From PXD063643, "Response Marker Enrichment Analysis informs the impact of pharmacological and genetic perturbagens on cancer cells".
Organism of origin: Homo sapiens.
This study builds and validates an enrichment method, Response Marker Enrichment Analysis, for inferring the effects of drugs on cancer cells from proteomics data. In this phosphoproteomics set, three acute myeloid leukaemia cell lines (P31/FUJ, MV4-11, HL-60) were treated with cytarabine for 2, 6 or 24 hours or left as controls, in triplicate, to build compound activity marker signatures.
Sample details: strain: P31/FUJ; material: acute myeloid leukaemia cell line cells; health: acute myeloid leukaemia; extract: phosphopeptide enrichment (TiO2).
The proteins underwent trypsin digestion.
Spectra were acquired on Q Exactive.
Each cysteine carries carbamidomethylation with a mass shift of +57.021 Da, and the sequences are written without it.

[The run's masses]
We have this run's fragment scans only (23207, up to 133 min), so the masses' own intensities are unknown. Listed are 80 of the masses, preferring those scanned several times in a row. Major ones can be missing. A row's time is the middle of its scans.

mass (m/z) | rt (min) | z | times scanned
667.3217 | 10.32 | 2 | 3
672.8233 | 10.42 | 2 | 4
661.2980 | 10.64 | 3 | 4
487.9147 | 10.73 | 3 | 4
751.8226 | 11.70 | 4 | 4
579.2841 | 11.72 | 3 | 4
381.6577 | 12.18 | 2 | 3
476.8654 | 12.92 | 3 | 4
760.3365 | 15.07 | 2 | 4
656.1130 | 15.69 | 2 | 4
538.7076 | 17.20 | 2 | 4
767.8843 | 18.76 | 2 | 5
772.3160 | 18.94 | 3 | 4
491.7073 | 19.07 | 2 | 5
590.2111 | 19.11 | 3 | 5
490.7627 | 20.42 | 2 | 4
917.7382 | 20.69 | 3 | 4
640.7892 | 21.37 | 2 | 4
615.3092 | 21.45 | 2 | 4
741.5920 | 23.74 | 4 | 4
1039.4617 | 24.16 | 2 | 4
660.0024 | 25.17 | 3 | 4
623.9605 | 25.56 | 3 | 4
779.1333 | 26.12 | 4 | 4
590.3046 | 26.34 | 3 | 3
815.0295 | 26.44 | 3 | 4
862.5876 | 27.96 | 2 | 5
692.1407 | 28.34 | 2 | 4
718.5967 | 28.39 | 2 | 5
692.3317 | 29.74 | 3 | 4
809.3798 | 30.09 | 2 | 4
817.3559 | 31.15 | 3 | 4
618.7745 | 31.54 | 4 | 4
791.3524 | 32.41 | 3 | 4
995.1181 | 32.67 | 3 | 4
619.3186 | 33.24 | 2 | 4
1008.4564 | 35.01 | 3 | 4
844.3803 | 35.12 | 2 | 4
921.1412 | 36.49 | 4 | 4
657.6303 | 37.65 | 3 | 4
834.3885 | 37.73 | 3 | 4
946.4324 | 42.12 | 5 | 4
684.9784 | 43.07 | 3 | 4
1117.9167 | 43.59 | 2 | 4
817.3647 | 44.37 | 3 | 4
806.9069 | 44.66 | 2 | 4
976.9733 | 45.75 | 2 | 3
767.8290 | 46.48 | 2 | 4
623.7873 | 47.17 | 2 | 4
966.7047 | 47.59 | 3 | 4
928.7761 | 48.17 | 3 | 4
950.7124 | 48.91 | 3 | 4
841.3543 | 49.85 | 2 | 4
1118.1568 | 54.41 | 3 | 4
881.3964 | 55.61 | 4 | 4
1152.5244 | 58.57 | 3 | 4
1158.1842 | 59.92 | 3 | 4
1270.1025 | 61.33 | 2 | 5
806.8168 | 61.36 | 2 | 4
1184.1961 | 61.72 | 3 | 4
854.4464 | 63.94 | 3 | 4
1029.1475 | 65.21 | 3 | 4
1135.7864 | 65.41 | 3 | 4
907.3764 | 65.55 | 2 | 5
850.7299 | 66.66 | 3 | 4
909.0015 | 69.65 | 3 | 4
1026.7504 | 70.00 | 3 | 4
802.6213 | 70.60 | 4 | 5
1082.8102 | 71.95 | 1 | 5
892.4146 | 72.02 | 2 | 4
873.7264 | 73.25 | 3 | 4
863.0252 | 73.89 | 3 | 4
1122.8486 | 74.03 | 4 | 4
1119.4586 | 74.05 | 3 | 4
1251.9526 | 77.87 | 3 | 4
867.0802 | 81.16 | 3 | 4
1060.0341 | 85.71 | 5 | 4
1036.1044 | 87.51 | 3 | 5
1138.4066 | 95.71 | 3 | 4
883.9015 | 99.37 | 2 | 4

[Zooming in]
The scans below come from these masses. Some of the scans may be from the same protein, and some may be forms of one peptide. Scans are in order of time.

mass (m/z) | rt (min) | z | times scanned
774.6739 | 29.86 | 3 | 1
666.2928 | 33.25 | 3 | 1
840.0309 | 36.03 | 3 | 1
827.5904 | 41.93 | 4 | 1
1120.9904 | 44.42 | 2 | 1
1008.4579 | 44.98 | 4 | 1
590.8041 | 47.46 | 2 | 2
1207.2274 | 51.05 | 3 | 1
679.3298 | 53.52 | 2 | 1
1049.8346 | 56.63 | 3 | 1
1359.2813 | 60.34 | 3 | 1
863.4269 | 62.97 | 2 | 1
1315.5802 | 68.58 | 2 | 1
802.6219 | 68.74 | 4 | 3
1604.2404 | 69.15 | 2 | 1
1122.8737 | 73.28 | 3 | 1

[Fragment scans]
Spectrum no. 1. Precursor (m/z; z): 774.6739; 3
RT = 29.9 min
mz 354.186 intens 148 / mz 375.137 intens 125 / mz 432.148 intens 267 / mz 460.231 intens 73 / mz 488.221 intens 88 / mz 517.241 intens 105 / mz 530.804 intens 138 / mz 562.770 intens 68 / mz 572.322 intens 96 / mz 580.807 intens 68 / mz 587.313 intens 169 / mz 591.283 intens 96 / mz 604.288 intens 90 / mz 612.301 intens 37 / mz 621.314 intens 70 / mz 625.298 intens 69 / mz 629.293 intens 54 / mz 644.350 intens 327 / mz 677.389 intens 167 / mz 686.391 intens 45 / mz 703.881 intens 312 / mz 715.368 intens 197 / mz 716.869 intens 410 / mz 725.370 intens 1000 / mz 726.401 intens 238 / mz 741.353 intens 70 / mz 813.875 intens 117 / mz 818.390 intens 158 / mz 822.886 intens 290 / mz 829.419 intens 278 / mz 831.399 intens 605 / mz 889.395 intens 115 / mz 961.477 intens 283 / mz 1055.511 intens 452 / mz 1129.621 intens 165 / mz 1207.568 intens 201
Best match: NEMGIPQQTTS[Phospho]PENAGPQNTK (highly likely, 85%); else other (less likely, 15%)
Protein: Disks large-associated protein 5 (DLGAP5, Q15398)
What each peak is:
587.313	y5
715.368	y7
829.419	y8
1055.511	y10
889.395	y16 2+
375.137	b3
432.148	b4
562.770	y11-H3PO4 2+

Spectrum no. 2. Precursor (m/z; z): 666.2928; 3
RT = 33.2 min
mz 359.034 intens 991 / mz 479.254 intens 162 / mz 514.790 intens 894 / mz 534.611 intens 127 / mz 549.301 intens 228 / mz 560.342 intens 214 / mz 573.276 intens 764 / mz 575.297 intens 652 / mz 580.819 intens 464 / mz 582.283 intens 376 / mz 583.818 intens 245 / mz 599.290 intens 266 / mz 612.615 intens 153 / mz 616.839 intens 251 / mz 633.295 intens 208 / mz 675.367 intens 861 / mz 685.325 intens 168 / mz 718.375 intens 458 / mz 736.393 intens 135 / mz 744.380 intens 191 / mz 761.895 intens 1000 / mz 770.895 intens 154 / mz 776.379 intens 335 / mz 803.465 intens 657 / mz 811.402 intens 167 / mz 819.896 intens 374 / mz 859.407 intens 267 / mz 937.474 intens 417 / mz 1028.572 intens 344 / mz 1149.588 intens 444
Best match: YPS[Phospho]SISSS[Phospho]PQKDLTQAK (about even, 40%); else YPSS[Phospho]ISSS[Phospho]PQKDLTQAK (about even, 40%); else other (less likely, 20%)
The fragments leave the site open.
Protein: Ubiquitin-associated protein 2-like (UBAP2L, Q14157)
What each peak is for the first candidate:
560.342	y5
675.367	y6
803.465	y7
1028.572	y9
514.790	y9 2+
685.325	y12 2+
549.301	y10-H3PO4 2+
633.295	y11-NH3 2+
736.393	y14-H3PO4 2+
776.379	y14-H2O 2+
819.896	y15-H3PO4 2+

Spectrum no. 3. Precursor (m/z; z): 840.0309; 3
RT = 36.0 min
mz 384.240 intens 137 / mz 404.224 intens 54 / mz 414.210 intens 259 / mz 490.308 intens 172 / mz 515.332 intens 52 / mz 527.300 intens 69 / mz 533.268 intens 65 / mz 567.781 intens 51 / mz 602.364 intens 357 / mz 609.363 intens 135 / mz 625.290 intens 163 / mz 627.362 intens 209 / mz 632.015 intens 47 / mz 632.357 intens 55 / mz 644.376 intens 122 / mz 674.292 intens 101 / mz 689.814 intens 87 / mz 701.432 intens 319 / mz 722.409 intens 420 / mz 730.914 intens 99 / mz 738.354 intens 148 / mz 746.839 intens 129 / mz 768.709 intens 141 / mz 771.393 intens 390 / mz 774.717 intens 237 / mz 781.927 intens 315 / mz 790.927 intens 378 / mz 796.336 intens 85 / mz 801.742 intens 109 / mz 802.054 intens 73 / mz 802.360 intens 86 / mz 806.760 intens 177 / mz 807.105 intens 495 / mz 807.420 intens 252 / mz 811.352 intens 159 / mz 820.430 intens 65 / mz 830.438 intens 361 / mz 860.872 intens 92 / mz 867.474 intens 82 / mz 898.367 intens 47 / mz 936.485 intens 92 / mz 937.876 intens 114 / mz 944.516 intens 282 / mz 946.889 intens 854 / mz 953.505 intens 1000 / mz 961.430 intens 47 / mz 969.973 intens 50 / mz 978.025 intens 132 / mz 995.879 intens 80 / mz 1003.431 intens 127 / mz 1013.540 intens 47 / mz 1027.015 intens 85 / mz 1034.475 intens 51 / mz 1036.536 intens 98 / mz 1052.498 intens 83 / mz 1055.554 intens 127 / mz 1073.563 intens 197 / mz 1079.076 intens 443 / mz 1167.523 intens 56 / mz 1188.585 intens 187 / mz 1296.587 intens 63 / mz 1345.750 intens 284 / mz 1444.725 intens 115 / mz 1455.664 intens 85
Best match: VQRPKEES[Phospho]S[Phospho]EDENEVSNILR (highly likely, 90%)
Protein: OTU domain-containing protein 4 (OTUD4, Q01804)
What each peak is:
515.332	y4
602.364	y5
701.432	y6
944.516	y8
1073.563	y9
1188.585	y10
384.240	b3
867.474	b7
1034.475	b8
1055.554	y9-H2O
936.485	b8-H3PO4
674.292	b11-H3PO4 2+

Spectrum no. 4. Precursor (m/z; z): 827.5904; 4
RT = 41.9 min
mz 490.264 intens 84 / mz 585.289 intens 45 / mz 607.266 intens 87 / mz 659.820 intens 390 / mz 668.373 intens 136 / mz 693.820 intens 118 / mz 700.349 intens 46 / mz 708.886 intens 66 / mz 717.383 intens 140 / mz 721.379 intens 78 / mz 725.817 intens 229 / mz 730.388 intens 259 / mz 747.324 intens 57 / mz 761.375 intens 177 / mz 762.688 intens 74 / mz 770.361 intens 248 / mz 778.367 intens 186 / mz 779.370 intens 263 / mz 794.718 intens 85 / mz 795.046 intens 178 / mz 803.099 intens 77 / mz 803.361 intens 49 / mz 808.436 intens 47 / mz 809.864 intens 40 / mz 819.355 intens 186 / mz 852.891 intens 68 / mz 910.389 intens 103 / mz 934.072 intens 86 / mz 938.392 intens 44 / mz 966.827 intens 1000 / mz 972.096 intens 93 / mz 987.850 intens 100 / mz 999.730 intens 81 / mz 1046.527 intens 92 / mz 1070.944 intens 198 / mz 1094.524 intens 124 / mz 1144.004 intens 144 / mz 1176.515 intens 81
Best match: T[Phospho]PLSFTNPLHSDDS[Phospho]DSDERNSDGAVTQNK (less likely, 15%); else T[Phospho]PLSFTNPLHSDDSDS[Phospho]DERNSDGAVTQNK (less likely, 10%); else TPLSFTNPLHS[Phospho]DDS[Phospho]DSDERNSDGAVTQNK (less likely, 10%); else TPLSFTNPLHS[Phospho]DDSDS[Phospho]DERNSDGAVTQNK (less likely, 5%); else other (about even, 60%)
The fragments leave the site open.
Protein: Tyrosine-protein phosphatase non-receptor type 12 (PTPN12, Q05209), if the peptide is right
What each peak is for the first candidate:
490.264	y4
717.383	y7
659.820	y12 2+
938.392	b8
700.349	y7-NH3
809.864	y15-NH3 2+
852.891	y16-H3PO4 2+
910.389	y17-H3PO4 2+
803.099	precursor-H3PO4 4+

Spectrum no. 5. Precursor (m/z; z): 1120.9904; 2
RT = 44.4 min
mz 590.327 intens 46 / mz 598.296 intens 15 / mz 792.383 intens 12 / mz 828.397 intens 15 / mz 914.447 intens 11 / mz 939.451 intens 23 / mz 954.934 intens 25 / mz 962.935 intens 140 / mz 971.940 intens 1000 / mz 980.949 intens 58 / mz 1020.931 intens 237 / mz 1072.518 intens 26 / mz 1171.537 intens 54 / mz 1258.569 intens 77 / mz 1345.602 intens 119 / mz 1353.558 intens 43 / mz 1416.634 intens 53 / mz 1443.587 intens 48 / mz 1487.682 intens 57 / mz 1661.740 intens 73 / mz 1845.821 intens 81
Best match: LSPPSSSAASSYS[Phospho]FSDLNSTR (more likely than not, 75%); else LSPPSSSAASS[Phospho]YSFSDLNSTR (less likely, 20%)
The fragments leave the site open.
Protein: Emerin (EMD, P50402)
What each peak is for the first candidate:
590.327	y5
792.383	y7
939.451	y8
1443.587	y12
1020.931	y19 2+
1171.537	y10-H3PO4
1258.569	y11-H3PO4
1345.602	y12-H3PO4
1416.634	y13-H3PO4
1487.682	y14-H3PO4
1661.740	y16-H3PO4
1845.821	y18-H3PO4
971.940	y19-H3PO4 2+

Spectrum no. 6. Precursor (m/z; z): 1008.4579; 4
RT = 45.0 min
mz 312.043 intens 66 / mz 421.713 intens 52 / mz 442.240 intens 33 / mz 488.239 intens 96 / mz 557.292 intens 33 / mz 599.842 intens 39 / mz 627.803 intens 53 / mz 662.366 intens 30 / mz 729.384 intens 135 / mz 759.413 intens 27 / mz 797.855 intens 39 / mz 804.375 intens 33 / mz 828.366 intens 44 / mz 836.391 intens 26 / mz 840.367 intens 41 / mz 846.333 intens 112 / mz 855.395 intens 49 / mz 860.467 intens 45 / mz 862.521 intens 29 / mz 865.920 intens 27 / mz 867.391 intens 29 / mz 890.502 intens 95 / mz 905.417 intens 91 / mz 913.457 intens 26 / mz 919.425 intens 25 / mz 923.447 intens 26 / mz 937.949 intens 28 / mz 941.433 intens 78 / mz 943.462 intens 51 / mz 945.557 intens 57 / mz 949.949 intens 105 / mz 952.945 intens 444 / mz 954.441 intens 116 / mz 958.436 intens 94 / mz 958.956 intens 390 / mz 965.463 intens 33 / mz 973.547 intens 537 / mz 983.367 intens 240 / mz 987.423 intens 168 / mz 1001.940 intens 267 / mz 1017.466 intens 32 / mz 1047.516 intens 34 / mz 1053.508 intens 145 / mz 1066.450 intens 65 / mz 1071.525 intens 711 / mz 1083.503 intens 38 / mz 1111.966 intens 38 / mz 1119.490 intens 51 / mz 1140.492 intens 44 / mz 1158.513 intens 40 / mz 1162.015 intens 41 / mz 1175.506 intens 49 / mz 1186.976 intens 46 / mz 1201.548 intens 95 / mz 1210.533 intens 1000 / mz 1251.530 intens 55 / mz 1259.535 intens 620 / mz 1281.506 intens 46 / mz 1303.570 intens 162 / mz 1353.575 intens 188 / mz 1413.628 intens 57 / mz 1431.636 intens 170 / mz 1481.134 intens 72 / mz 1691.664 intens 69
Best match: T[Phospho]PPRDLPTIPGVTSPSSDEPPMEASQSHLRNS[Phospho]PEDK isolated at M+1 (more likely than not, 80%); else T[Phospho]PPRDLPTIPGVTSPSSDEPPMEASQS[Phospho]HLRNSPEDK isolated at M+1 (less likely, 5%); else other (less likely, 15%)
The fragments leave the site open.
Protein: Eukaryotic translation initiation factor 4E-binding protein 1 (EIF4EBP1, Q13541)
What each peak is for the first candidate:
488.239	y4
1175.506	y9
1001.940	y17 2+
1066.450	y18 2+
1259.535	y22 2+
1353.575	y24 2+
1431.636	y26 2+
958.436	b8
1071.525	b9
949.949	b18 2+
1158.513	y9-NH3
952.945	y17-H3PO4 2+
1017.466	y18-H3PO4 2+
1162.015	y21-H3PO4 2+
1210.533	y22-H3PO4 2+
662.366	b6-H3PO4
759.413	b7-H3PO4
840.367	b7-NH3
860.467	b8-H3PO4
973.547	b9-H3PO4
1053.508	b9-H2O
941.433	b18-NH3 2+

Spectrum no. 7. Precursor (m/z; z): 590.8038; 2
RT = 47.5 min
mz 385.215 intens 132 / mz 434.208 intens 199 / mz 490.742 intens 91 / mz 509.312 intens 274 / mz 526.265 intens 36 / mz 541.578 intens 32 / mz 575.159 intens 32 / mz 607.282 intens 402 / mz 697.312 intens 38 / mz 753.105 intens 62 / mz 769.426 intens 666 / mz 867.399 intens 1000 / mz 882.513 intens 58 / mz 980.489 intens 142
Best match: SILPYPVS[Phospho]PK (highly likely, 85%); else other (less likely, 15%)
Protein: MAX gene-associated protein (MGA, Q8IWI9)
What each peak is:
607.282	y5
867.399	y7
434.208	y7 2+
980.489	y8
490.742	y8 2+
509.312	y5-H3PO4
769.426	y7-H3PO4
385.215	y7-H3PO4 2+
882.513	y8-H3PO4

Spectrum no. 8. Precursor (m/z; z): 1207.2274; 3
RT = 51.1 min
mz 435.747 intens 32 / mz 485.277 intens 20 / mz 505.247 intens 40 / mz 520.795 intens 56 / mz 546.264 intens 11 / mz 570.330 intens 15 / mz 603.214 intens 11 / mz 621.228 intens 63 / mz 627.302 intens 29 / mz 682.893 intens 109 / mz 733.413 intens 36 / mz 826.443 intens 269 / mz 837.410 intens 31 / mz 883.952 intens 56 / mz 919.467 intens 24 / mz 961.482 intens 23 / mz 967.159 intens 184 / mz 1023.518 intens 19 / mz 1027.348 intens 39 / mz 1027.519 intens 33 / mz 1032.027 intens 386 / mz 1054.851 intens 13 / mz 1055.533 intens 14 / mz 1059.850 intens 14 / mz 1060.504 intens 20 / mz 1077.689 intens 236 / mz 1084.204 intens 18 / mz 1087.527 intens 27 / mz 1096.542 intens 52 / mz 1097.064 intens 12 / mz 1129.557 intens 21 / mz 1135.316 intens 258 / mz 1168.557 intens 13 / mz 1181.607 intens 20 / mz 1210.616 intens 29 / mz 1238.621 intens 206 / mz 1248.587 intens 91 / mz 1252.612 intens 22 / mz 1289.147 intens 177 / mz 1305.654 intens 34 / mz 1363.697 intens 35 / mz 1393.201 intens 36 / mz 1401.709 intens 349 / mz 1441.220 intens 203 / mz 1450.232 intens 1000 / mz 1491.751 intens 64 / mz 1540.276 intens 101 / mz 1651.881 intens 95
Best match: unassigned

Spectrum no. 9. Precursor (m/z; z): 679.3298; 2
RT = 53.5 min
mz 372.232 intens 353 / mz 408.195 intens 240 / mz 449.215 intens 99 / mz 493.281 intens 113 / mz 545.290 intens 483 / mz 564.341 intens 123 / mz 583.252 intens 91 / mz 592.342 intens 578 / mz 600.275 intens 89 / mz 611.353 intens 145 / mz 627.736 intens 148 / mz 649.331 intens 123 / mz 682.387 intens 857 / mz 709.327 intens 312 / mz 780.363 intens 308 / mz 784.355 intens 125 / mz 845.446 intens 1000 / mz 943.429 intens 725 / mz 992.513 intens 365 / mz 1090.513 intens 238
Best match: GLPFYAGLS[Phospho]PAGK (almost certain, 99%)
Protein: MAX gene-associated protein (MGA, Q8IWI9)
What each peak is:
372.232	y4
709.327	y7
780.363	y8
943.429	y9
1090.513	y10
649.331	b6
611.353	y7-H3PO4
682.387	y8-H3PO4
845.446	y9-H3PO4
992.513	y10-H3PO4
545.290	y11-H3PO4 2+

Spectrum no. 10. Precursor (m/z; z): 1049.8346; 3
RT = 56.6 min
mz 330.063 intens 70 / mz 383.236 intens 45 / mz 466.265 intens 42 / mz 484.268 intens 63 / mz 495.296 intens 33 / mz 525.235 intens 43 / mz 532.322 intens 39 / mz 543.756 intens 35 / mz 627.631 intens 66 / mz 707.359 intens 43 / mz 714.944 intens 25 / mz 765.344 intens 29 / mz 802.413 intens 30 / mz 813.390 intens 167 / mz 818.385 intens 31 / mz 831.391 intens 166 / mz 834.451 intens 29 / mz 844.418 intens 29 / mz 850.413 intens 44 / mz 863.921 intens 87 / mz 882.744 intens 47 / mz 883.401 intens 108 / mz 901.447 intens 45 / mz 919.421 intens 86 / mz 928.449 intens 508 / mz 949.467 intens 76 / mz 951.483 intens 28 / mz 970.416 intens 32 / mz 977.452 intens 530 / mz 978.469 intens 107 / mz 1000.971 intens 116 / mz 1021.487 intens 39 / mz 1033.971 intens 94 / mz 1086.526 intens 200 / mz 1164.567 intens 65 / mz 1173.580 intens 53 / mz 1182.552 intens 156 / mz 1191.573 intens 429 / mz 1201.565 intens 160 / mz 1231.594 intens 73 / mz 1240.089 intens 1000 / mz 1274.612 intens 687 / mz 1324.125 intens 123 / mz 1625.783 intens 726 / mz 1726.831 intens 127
Best match: TVSLTPS[Phospho]PTTQVETPDLVDHDNTSPLFR (more likely than not, 70%); else TVSLT[Phospho]PSPTTQVETPDLVDHDNTSPLFR (less likely, 10%); else other (less likely, 20%)
The fragments leave the site open.
Protein: Tyrosine-protein phosphatase non-receptor type 12 (PTPN12, Q05209), if the peptide is right
What each peak is for the first candidate:
532.322	y4
834.451	y7
949.467	y8
1086.526	y9
1201.565	y10
707.359	y12 2+
1625.783	y14
813.390	y14 2+
1726.831	y15
863.921	y15 2+
928.449	y16 2+
1191.573	y21 2+
383.236	b4-H2O
484.268	b5-H2O
1274.612	b12-H2O

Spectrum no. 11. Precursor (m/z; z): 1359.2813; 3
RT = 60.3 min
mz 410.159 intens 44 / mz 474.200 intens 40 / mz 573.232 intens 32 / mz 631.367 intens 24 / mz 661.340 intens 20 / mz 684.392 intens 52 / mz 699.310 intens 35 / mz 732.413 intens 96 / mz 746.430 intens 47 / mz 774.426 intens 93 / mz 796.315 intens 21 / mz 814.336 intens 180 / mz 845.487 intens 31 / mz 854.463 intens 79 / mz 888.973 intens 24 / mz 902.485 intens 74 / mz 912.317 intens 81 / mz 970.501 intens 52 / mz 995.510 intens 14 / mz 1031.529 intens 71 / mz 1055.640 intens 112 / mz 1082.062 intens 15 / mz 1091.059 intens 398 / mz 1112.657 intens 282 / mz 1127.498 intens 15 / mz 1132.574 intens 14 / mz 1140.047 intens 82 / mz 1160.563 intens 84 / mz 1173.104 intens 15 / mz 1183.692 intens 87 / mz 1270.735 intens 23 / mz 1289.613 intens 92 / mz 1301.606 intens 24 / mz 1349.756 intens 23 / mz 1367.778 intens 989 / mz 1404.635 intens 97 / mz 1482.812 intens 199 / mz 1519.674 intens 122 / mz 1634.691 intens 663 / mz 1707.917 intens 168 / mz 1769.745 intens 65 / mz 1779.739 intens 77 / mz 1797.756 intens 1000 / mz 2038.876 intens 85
Best match: RTFQQIQEEEDDDYPGSYS[Phospho]PQDPSAGPLLTEELIK (almost certain, 98%)
Protein: Regulation of nuclear pre-mRNA domain-containing protein 1B (RPRD1B, Q9NQG5)
What each peak is:
631.367	y5
732.413	y6
1055.640	y9
1112.657	y10
1183.692	y11
1270.735	y12
1367.778	y13
684.392	y13 2+
1482.812	y14
1707.917	y16
854.463	y16 2+
1140.047	y21 2+
661.340	b5
774.426	b6
902.485	b7
1031.529	b8
1160.563	b9
1289.613	b10
1404.635	b11
1519.674	b12
1634.691	b13
1797.756	b14
2038.876	b17
1349.756	y13-H2O
888.973	y17-H3PO4 2+
970.501	y18-H3PO4 2+
1091.059	y21-H3PO4 2+
1779.739	b14-H2O
746.430	a6
1132.574	a9

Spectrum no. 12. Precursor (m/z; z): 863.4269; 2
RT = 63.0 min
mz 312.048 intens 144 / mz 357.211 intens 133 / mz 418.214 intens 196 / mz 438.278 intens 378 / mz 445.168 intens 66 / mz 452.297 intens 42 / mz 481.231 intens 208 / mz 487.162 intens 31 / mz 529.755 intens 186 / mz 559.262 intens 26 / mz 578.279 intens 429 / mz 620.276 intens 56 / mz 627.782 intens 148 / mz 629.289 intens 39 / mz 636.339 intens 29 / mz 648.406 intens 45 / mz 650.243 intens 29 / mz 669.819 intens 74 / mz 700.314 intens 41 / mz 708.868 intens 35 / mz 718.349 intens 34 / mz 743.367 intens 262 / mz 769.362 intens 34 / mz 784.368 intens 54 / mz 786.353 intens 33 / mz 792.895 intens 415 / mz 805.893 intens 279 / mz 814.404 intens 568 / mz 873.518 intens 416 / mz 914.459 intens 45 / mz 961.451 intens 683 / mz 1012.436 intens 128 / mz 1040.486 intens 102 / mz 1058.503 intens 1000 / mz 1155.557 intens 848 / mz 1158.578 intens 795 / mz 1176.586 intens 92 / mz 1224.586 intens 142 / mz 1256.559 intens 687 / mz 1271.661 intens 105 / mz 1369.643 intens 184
Best match: SLGVLPFTLNSGS[Phospho]PEK (about even, 50%); else SLGVLPFT[Phospho]LNSGSPEK (less likely, 20%); else SLGVLPFTLNS[Phospho]GSPEK (less likely, 20%)
The fragments leave the site open.
Protein: Condensin-2 complex subunit D3 (NCAPD3, P42695)
What each peak is for the first candidate:
1012.436	y9
1256.559	y11
1369.643	y12
357.211	b4
700.314	y7-H3PO4
914.459	y9-H3PO4
1158.578	y11-H3PO4
620.276	y11-NH3 2+
1271.661	y12-H3PO4
636.339	y12-H3PO4 2+

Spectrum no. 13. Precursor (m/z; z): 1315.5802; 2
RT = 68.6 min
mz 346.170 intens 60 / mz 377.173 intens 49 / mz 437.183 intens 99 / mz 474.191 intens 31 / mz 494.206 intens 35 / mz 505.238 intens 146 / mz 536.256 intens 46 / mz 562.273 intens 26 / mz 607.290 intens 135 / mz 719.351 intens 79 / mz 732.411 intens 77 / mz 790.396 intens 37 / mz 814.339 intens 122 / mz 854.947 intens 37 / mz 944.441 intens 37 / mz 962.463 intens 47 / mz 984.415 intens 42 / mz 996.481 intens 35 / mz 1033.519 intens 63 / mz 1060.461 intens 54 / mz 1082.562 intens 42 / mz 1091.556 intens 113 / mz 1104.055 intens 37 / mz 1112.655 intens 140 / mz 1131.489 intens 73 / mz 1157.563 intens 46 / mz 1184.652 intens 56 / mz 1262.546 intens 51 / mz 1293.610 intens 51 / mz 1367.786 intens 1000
Best match: LCYVALDFEQEMATAASSSS[Phospho]LEK (less likely, 25%); else LCYVALDFEQEMATAASSS[Phospho]SLEK (less likely, 20%); else LCYVALDFEQEMATAASS[Phospho]SSLEK (less likely, 20%); else LCYVALDFEQEMATAAS[Phospho]SSSLEK (less likely, 20%)
The fragments leave the site open.
Protein: Actin, cytoplasmic 1 (ACTB, P60709) (or a close relative)
What each peak is for the first candidate:
1060.461	y10
1131.489	y11
1262.546	y12
437.183	b3
536.256	b4
607.290	b5
719.351	y7-H3PO4
790.396	y8-H3PO4
962.463	y10-H3PO4
1033.519	y11-H3PO4
1293.610	y13-H3PO4
494.206	internal CYVA

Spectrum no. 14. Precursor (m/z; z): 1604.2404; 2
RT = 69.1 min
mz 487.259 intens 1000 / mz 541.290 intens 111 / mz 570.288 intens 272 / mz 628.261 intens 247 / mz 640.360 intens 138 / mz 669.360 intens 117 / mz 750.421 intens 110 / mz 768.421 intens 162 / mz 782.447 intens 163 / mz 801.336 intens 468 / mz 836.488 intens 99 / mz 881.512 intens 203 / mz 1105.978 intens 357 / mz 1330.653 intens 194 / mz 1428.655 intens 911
Best match: VVLGDGVQLPPGDYSTT[Phospho]PGGTLFSTT[Phospho]PGGTR (less likely, 15%); else VVLGDGVQLPPGDYS[Phospho]TTPGGTLFSTT[Phospho]PGGTR (less likely, 15%); else VVLGDGVQLPPGDY[Phospho]STTPGGTLFSTT[Phospho]PGGTR (less likely, 5%); else VVLGDGVQLPPGDYSTT[Phospho]PGGTLFS[Phospho]TTPGGTR (less likely, 5%); else other (about even, 60%)
The fragments leave the site open.
Protein: Eukaryotic translation initiation factor 4E-binding protein 1 (EIF4EBP1, Q13541), if the peptide is right
What each peak is for the first candidate:
487.259	y5
1428.655	y14
541.290	b6
640.360	b7
768.421	b8
881.512	b9
570.288	y6-H3PO4
1330.653	y14-H3PO4
750.421	b8-H2O

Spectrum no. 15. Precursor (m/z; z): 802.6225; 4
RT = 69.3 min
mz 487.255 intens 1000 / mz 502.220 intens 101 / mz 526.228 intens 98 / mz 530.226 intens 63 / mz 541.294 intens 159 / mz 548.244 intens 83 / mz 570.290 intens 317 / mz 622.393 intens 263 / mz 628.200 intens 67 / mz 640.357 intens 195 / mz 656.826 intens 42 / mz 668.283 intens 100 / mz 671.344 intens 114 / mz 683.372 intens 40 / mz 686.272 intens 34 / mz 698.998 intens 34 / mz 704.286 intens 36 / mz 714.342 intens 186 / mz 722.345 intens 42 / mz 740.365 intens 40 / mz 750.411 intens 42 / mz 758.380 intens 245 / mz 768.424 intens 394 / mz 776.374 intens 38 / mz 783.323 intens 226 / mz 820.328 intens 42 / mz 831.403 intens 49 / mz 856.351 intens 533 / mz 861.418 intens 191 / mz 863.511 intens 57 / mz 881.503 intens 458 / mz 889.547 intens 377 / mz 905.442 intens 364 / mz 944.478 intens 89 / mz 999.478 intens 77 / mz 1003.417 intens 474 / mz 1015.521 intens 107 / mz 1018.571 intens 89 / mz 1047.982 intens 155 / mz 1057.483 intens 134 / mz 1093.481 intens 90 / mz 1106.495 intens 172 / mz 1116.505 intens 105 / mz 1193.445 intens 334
Best match: VVLGDGVQLPPGDYSTT[Phospho]PGGTLFSTT[Phospho]PGGTR (about even, 50%); else VVLGDGVQLPPGDYS[Phospho]TTPGGTLFSTT[Phospho]PGGTR (less likely, 15%); else VVLGDGVQLPPGDYST[Phospho]TPGGTLFSTT[Phospho]PGGTR (less likely, 15%); else other (less likely, 20%)
The fragments leave the site open.
Protein: Eukaryotic translation initiation factor 4E-binding protein 1 (EIF4EBP1, Q13541)
What each peak is for the first candidate:
487.255	y5
668.283	y6
856.351	y8
1003.417	y9
502.220	y9 2+
1116.505	y10
541.294	b6
640.357	b7
768.424	b8
881.503	b9
570.290	y6-H3PO4
671.344	y7-H3PO4
758.380	y8-H3PO4
905.442	y9-H3PO4
750.411	b8-H2O
863.511	b9-H2O

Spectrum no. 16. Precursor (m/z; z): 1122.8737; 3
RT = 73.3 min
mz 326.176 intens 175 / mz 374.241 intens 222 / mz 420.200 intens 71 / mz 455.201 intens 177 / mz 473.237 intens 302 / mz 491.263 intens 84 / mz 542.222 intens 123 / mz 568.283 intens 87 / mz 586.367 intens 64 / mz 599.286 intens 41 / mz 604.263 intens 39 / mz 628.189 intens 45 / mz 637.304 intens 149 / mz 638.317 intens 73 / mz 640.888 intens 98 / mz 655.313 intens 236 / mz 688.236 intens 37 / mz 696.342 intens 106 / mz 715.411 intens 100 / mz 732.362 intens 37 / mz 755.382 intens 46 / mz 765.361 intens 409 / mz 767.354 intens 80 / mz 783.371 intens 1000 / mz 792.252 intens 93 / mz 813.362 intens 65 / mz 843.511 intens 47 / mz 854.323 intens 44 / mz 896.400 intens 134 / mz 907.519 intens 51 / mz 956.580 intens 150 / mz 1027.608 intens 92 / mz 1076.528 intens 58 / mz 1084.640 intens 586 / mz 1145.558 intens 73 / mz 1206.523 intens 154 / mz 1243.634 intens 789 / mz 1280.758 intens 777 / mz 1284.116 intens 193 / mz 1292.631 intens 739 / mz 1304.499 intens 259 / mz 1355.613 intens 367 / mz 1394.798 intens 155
Best match: SPPMELQPPVS[Phospho]PQQSECNPVGALQELVVQK (about even, 60%); else SPPMELQPPVSPQQS[Phospho]ECNPVGALQELVVQK (less likely, 25%)
The fragments leave the site open.
Protein: RISC-loading complex subunit TARBP2 (TARBP2, Q15633)
What each peak is for the first candidate:
374.241	y3
956.580	y8
1027.608	y9
1084.640	y10
1280.758	y12
640.888	y12 2+
1394.798	y13
1292.631	y23 2+
542.222	b5
655.313	b6
783.371	b7
1243.634	y23-H3PO4 2+
1284.116	y23-NH3 2+
637.304	b6-H2O
765.361	b7-H2O
1145.558	b11-H3PO4
755.382	a7
568.283	internal PPMEL
599.286	internal PMELQ
696.342	internal PPMELQ

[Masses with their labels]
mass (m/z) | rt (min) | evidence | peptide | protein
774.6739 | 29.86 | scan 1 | NEMGIPQQTTS[Phospho]PENAGPQNTK | DLGAP5
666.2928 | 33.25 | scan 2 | YPS[Phospho]SISSS[Phospho]PQKDLTQAK (site uncertain) | UBAP2L
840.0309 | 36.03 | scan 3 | VQRPKEES[Phospho]S[Phospho]EDENEVSNILR | OTUD4
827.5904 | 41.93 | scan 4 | T[Phospho]PLSFTNPLHSDDS[Phospho]DSDERNSDGAVTQNK (only a guess) | PTPN12, if the peptide is right
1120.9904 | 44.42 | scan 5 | LSPPSSSAASSYS[Phospho]FSDLNSTR (site uncertain) | EMD
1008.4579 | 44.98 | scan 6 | T[Phospho]PPRDLPTIPGVTSPSSDEPPMEASQSHLRNS[Phospho]PEDK isolated at M+1 (site uncertain) | EIF4EBP1
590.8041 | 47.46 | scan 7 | SILPYPVS[Phospho]PK | MGA
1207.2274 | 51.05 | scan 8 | unknown | -
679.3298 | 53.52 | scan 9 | GLPFYAGLS[Phospho]PAGK | MGA
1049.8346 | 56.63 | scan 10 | TVSLTPS[Phospho]PTTQVETPDLVDHDNTSPLFR (uncertain) | PTPN12, if the peptide is right
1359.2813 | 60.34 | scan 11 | RTFQQIQEEEDDDYPGSYS[Phospho]PQDPSAGPLLTEELIK | RPRD1B
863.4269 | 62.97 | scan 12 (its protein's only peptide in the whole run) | SLGVLPFTLNSGS[Phospho]PEK (site uncertain) | NCAPD3 (rests on one peptide)
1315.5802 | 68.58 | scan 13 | LCYVALDFEQEMATAASSSS[Phospho]LEK (site uncertain) | ACTB (or a close relative)
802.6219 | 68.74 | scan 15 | VVLGDGVQLPPGDYSTT[Phospho]PGGTLFSTT[Phospho]PGGTR (site uncertain) | EIF4EBP1
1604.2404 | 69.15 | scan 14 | VVLGDGVQLPPGDYSTT[Phospho]PGGTLFSTT[Phospho]PGGTR (only a guess) | EIF4EBP1, if the peptide is right
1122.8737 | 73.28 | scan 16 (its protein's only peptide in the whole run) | SPPMELQPPVS[Phospho]PQQSECNPVGALQELVVQK (site uncertain) | TARBP2 (rests on one peptide)

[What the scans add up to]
- Scans 6 and 15: 2 peptides of Eukaryotic translation initiation factor 4E-binding protein 1 (EIF4EBP1, Q13541). These scans cover residues 21-51 and 70-105 of its 118 residues. Scan 14 may belong here too.
- Scans 7 and 9: 2 peptides of MAX gene-associated protein (MGA, Q8IWI9). These scans cover residues 917-926 and 1449-1461 of its 3065 residues.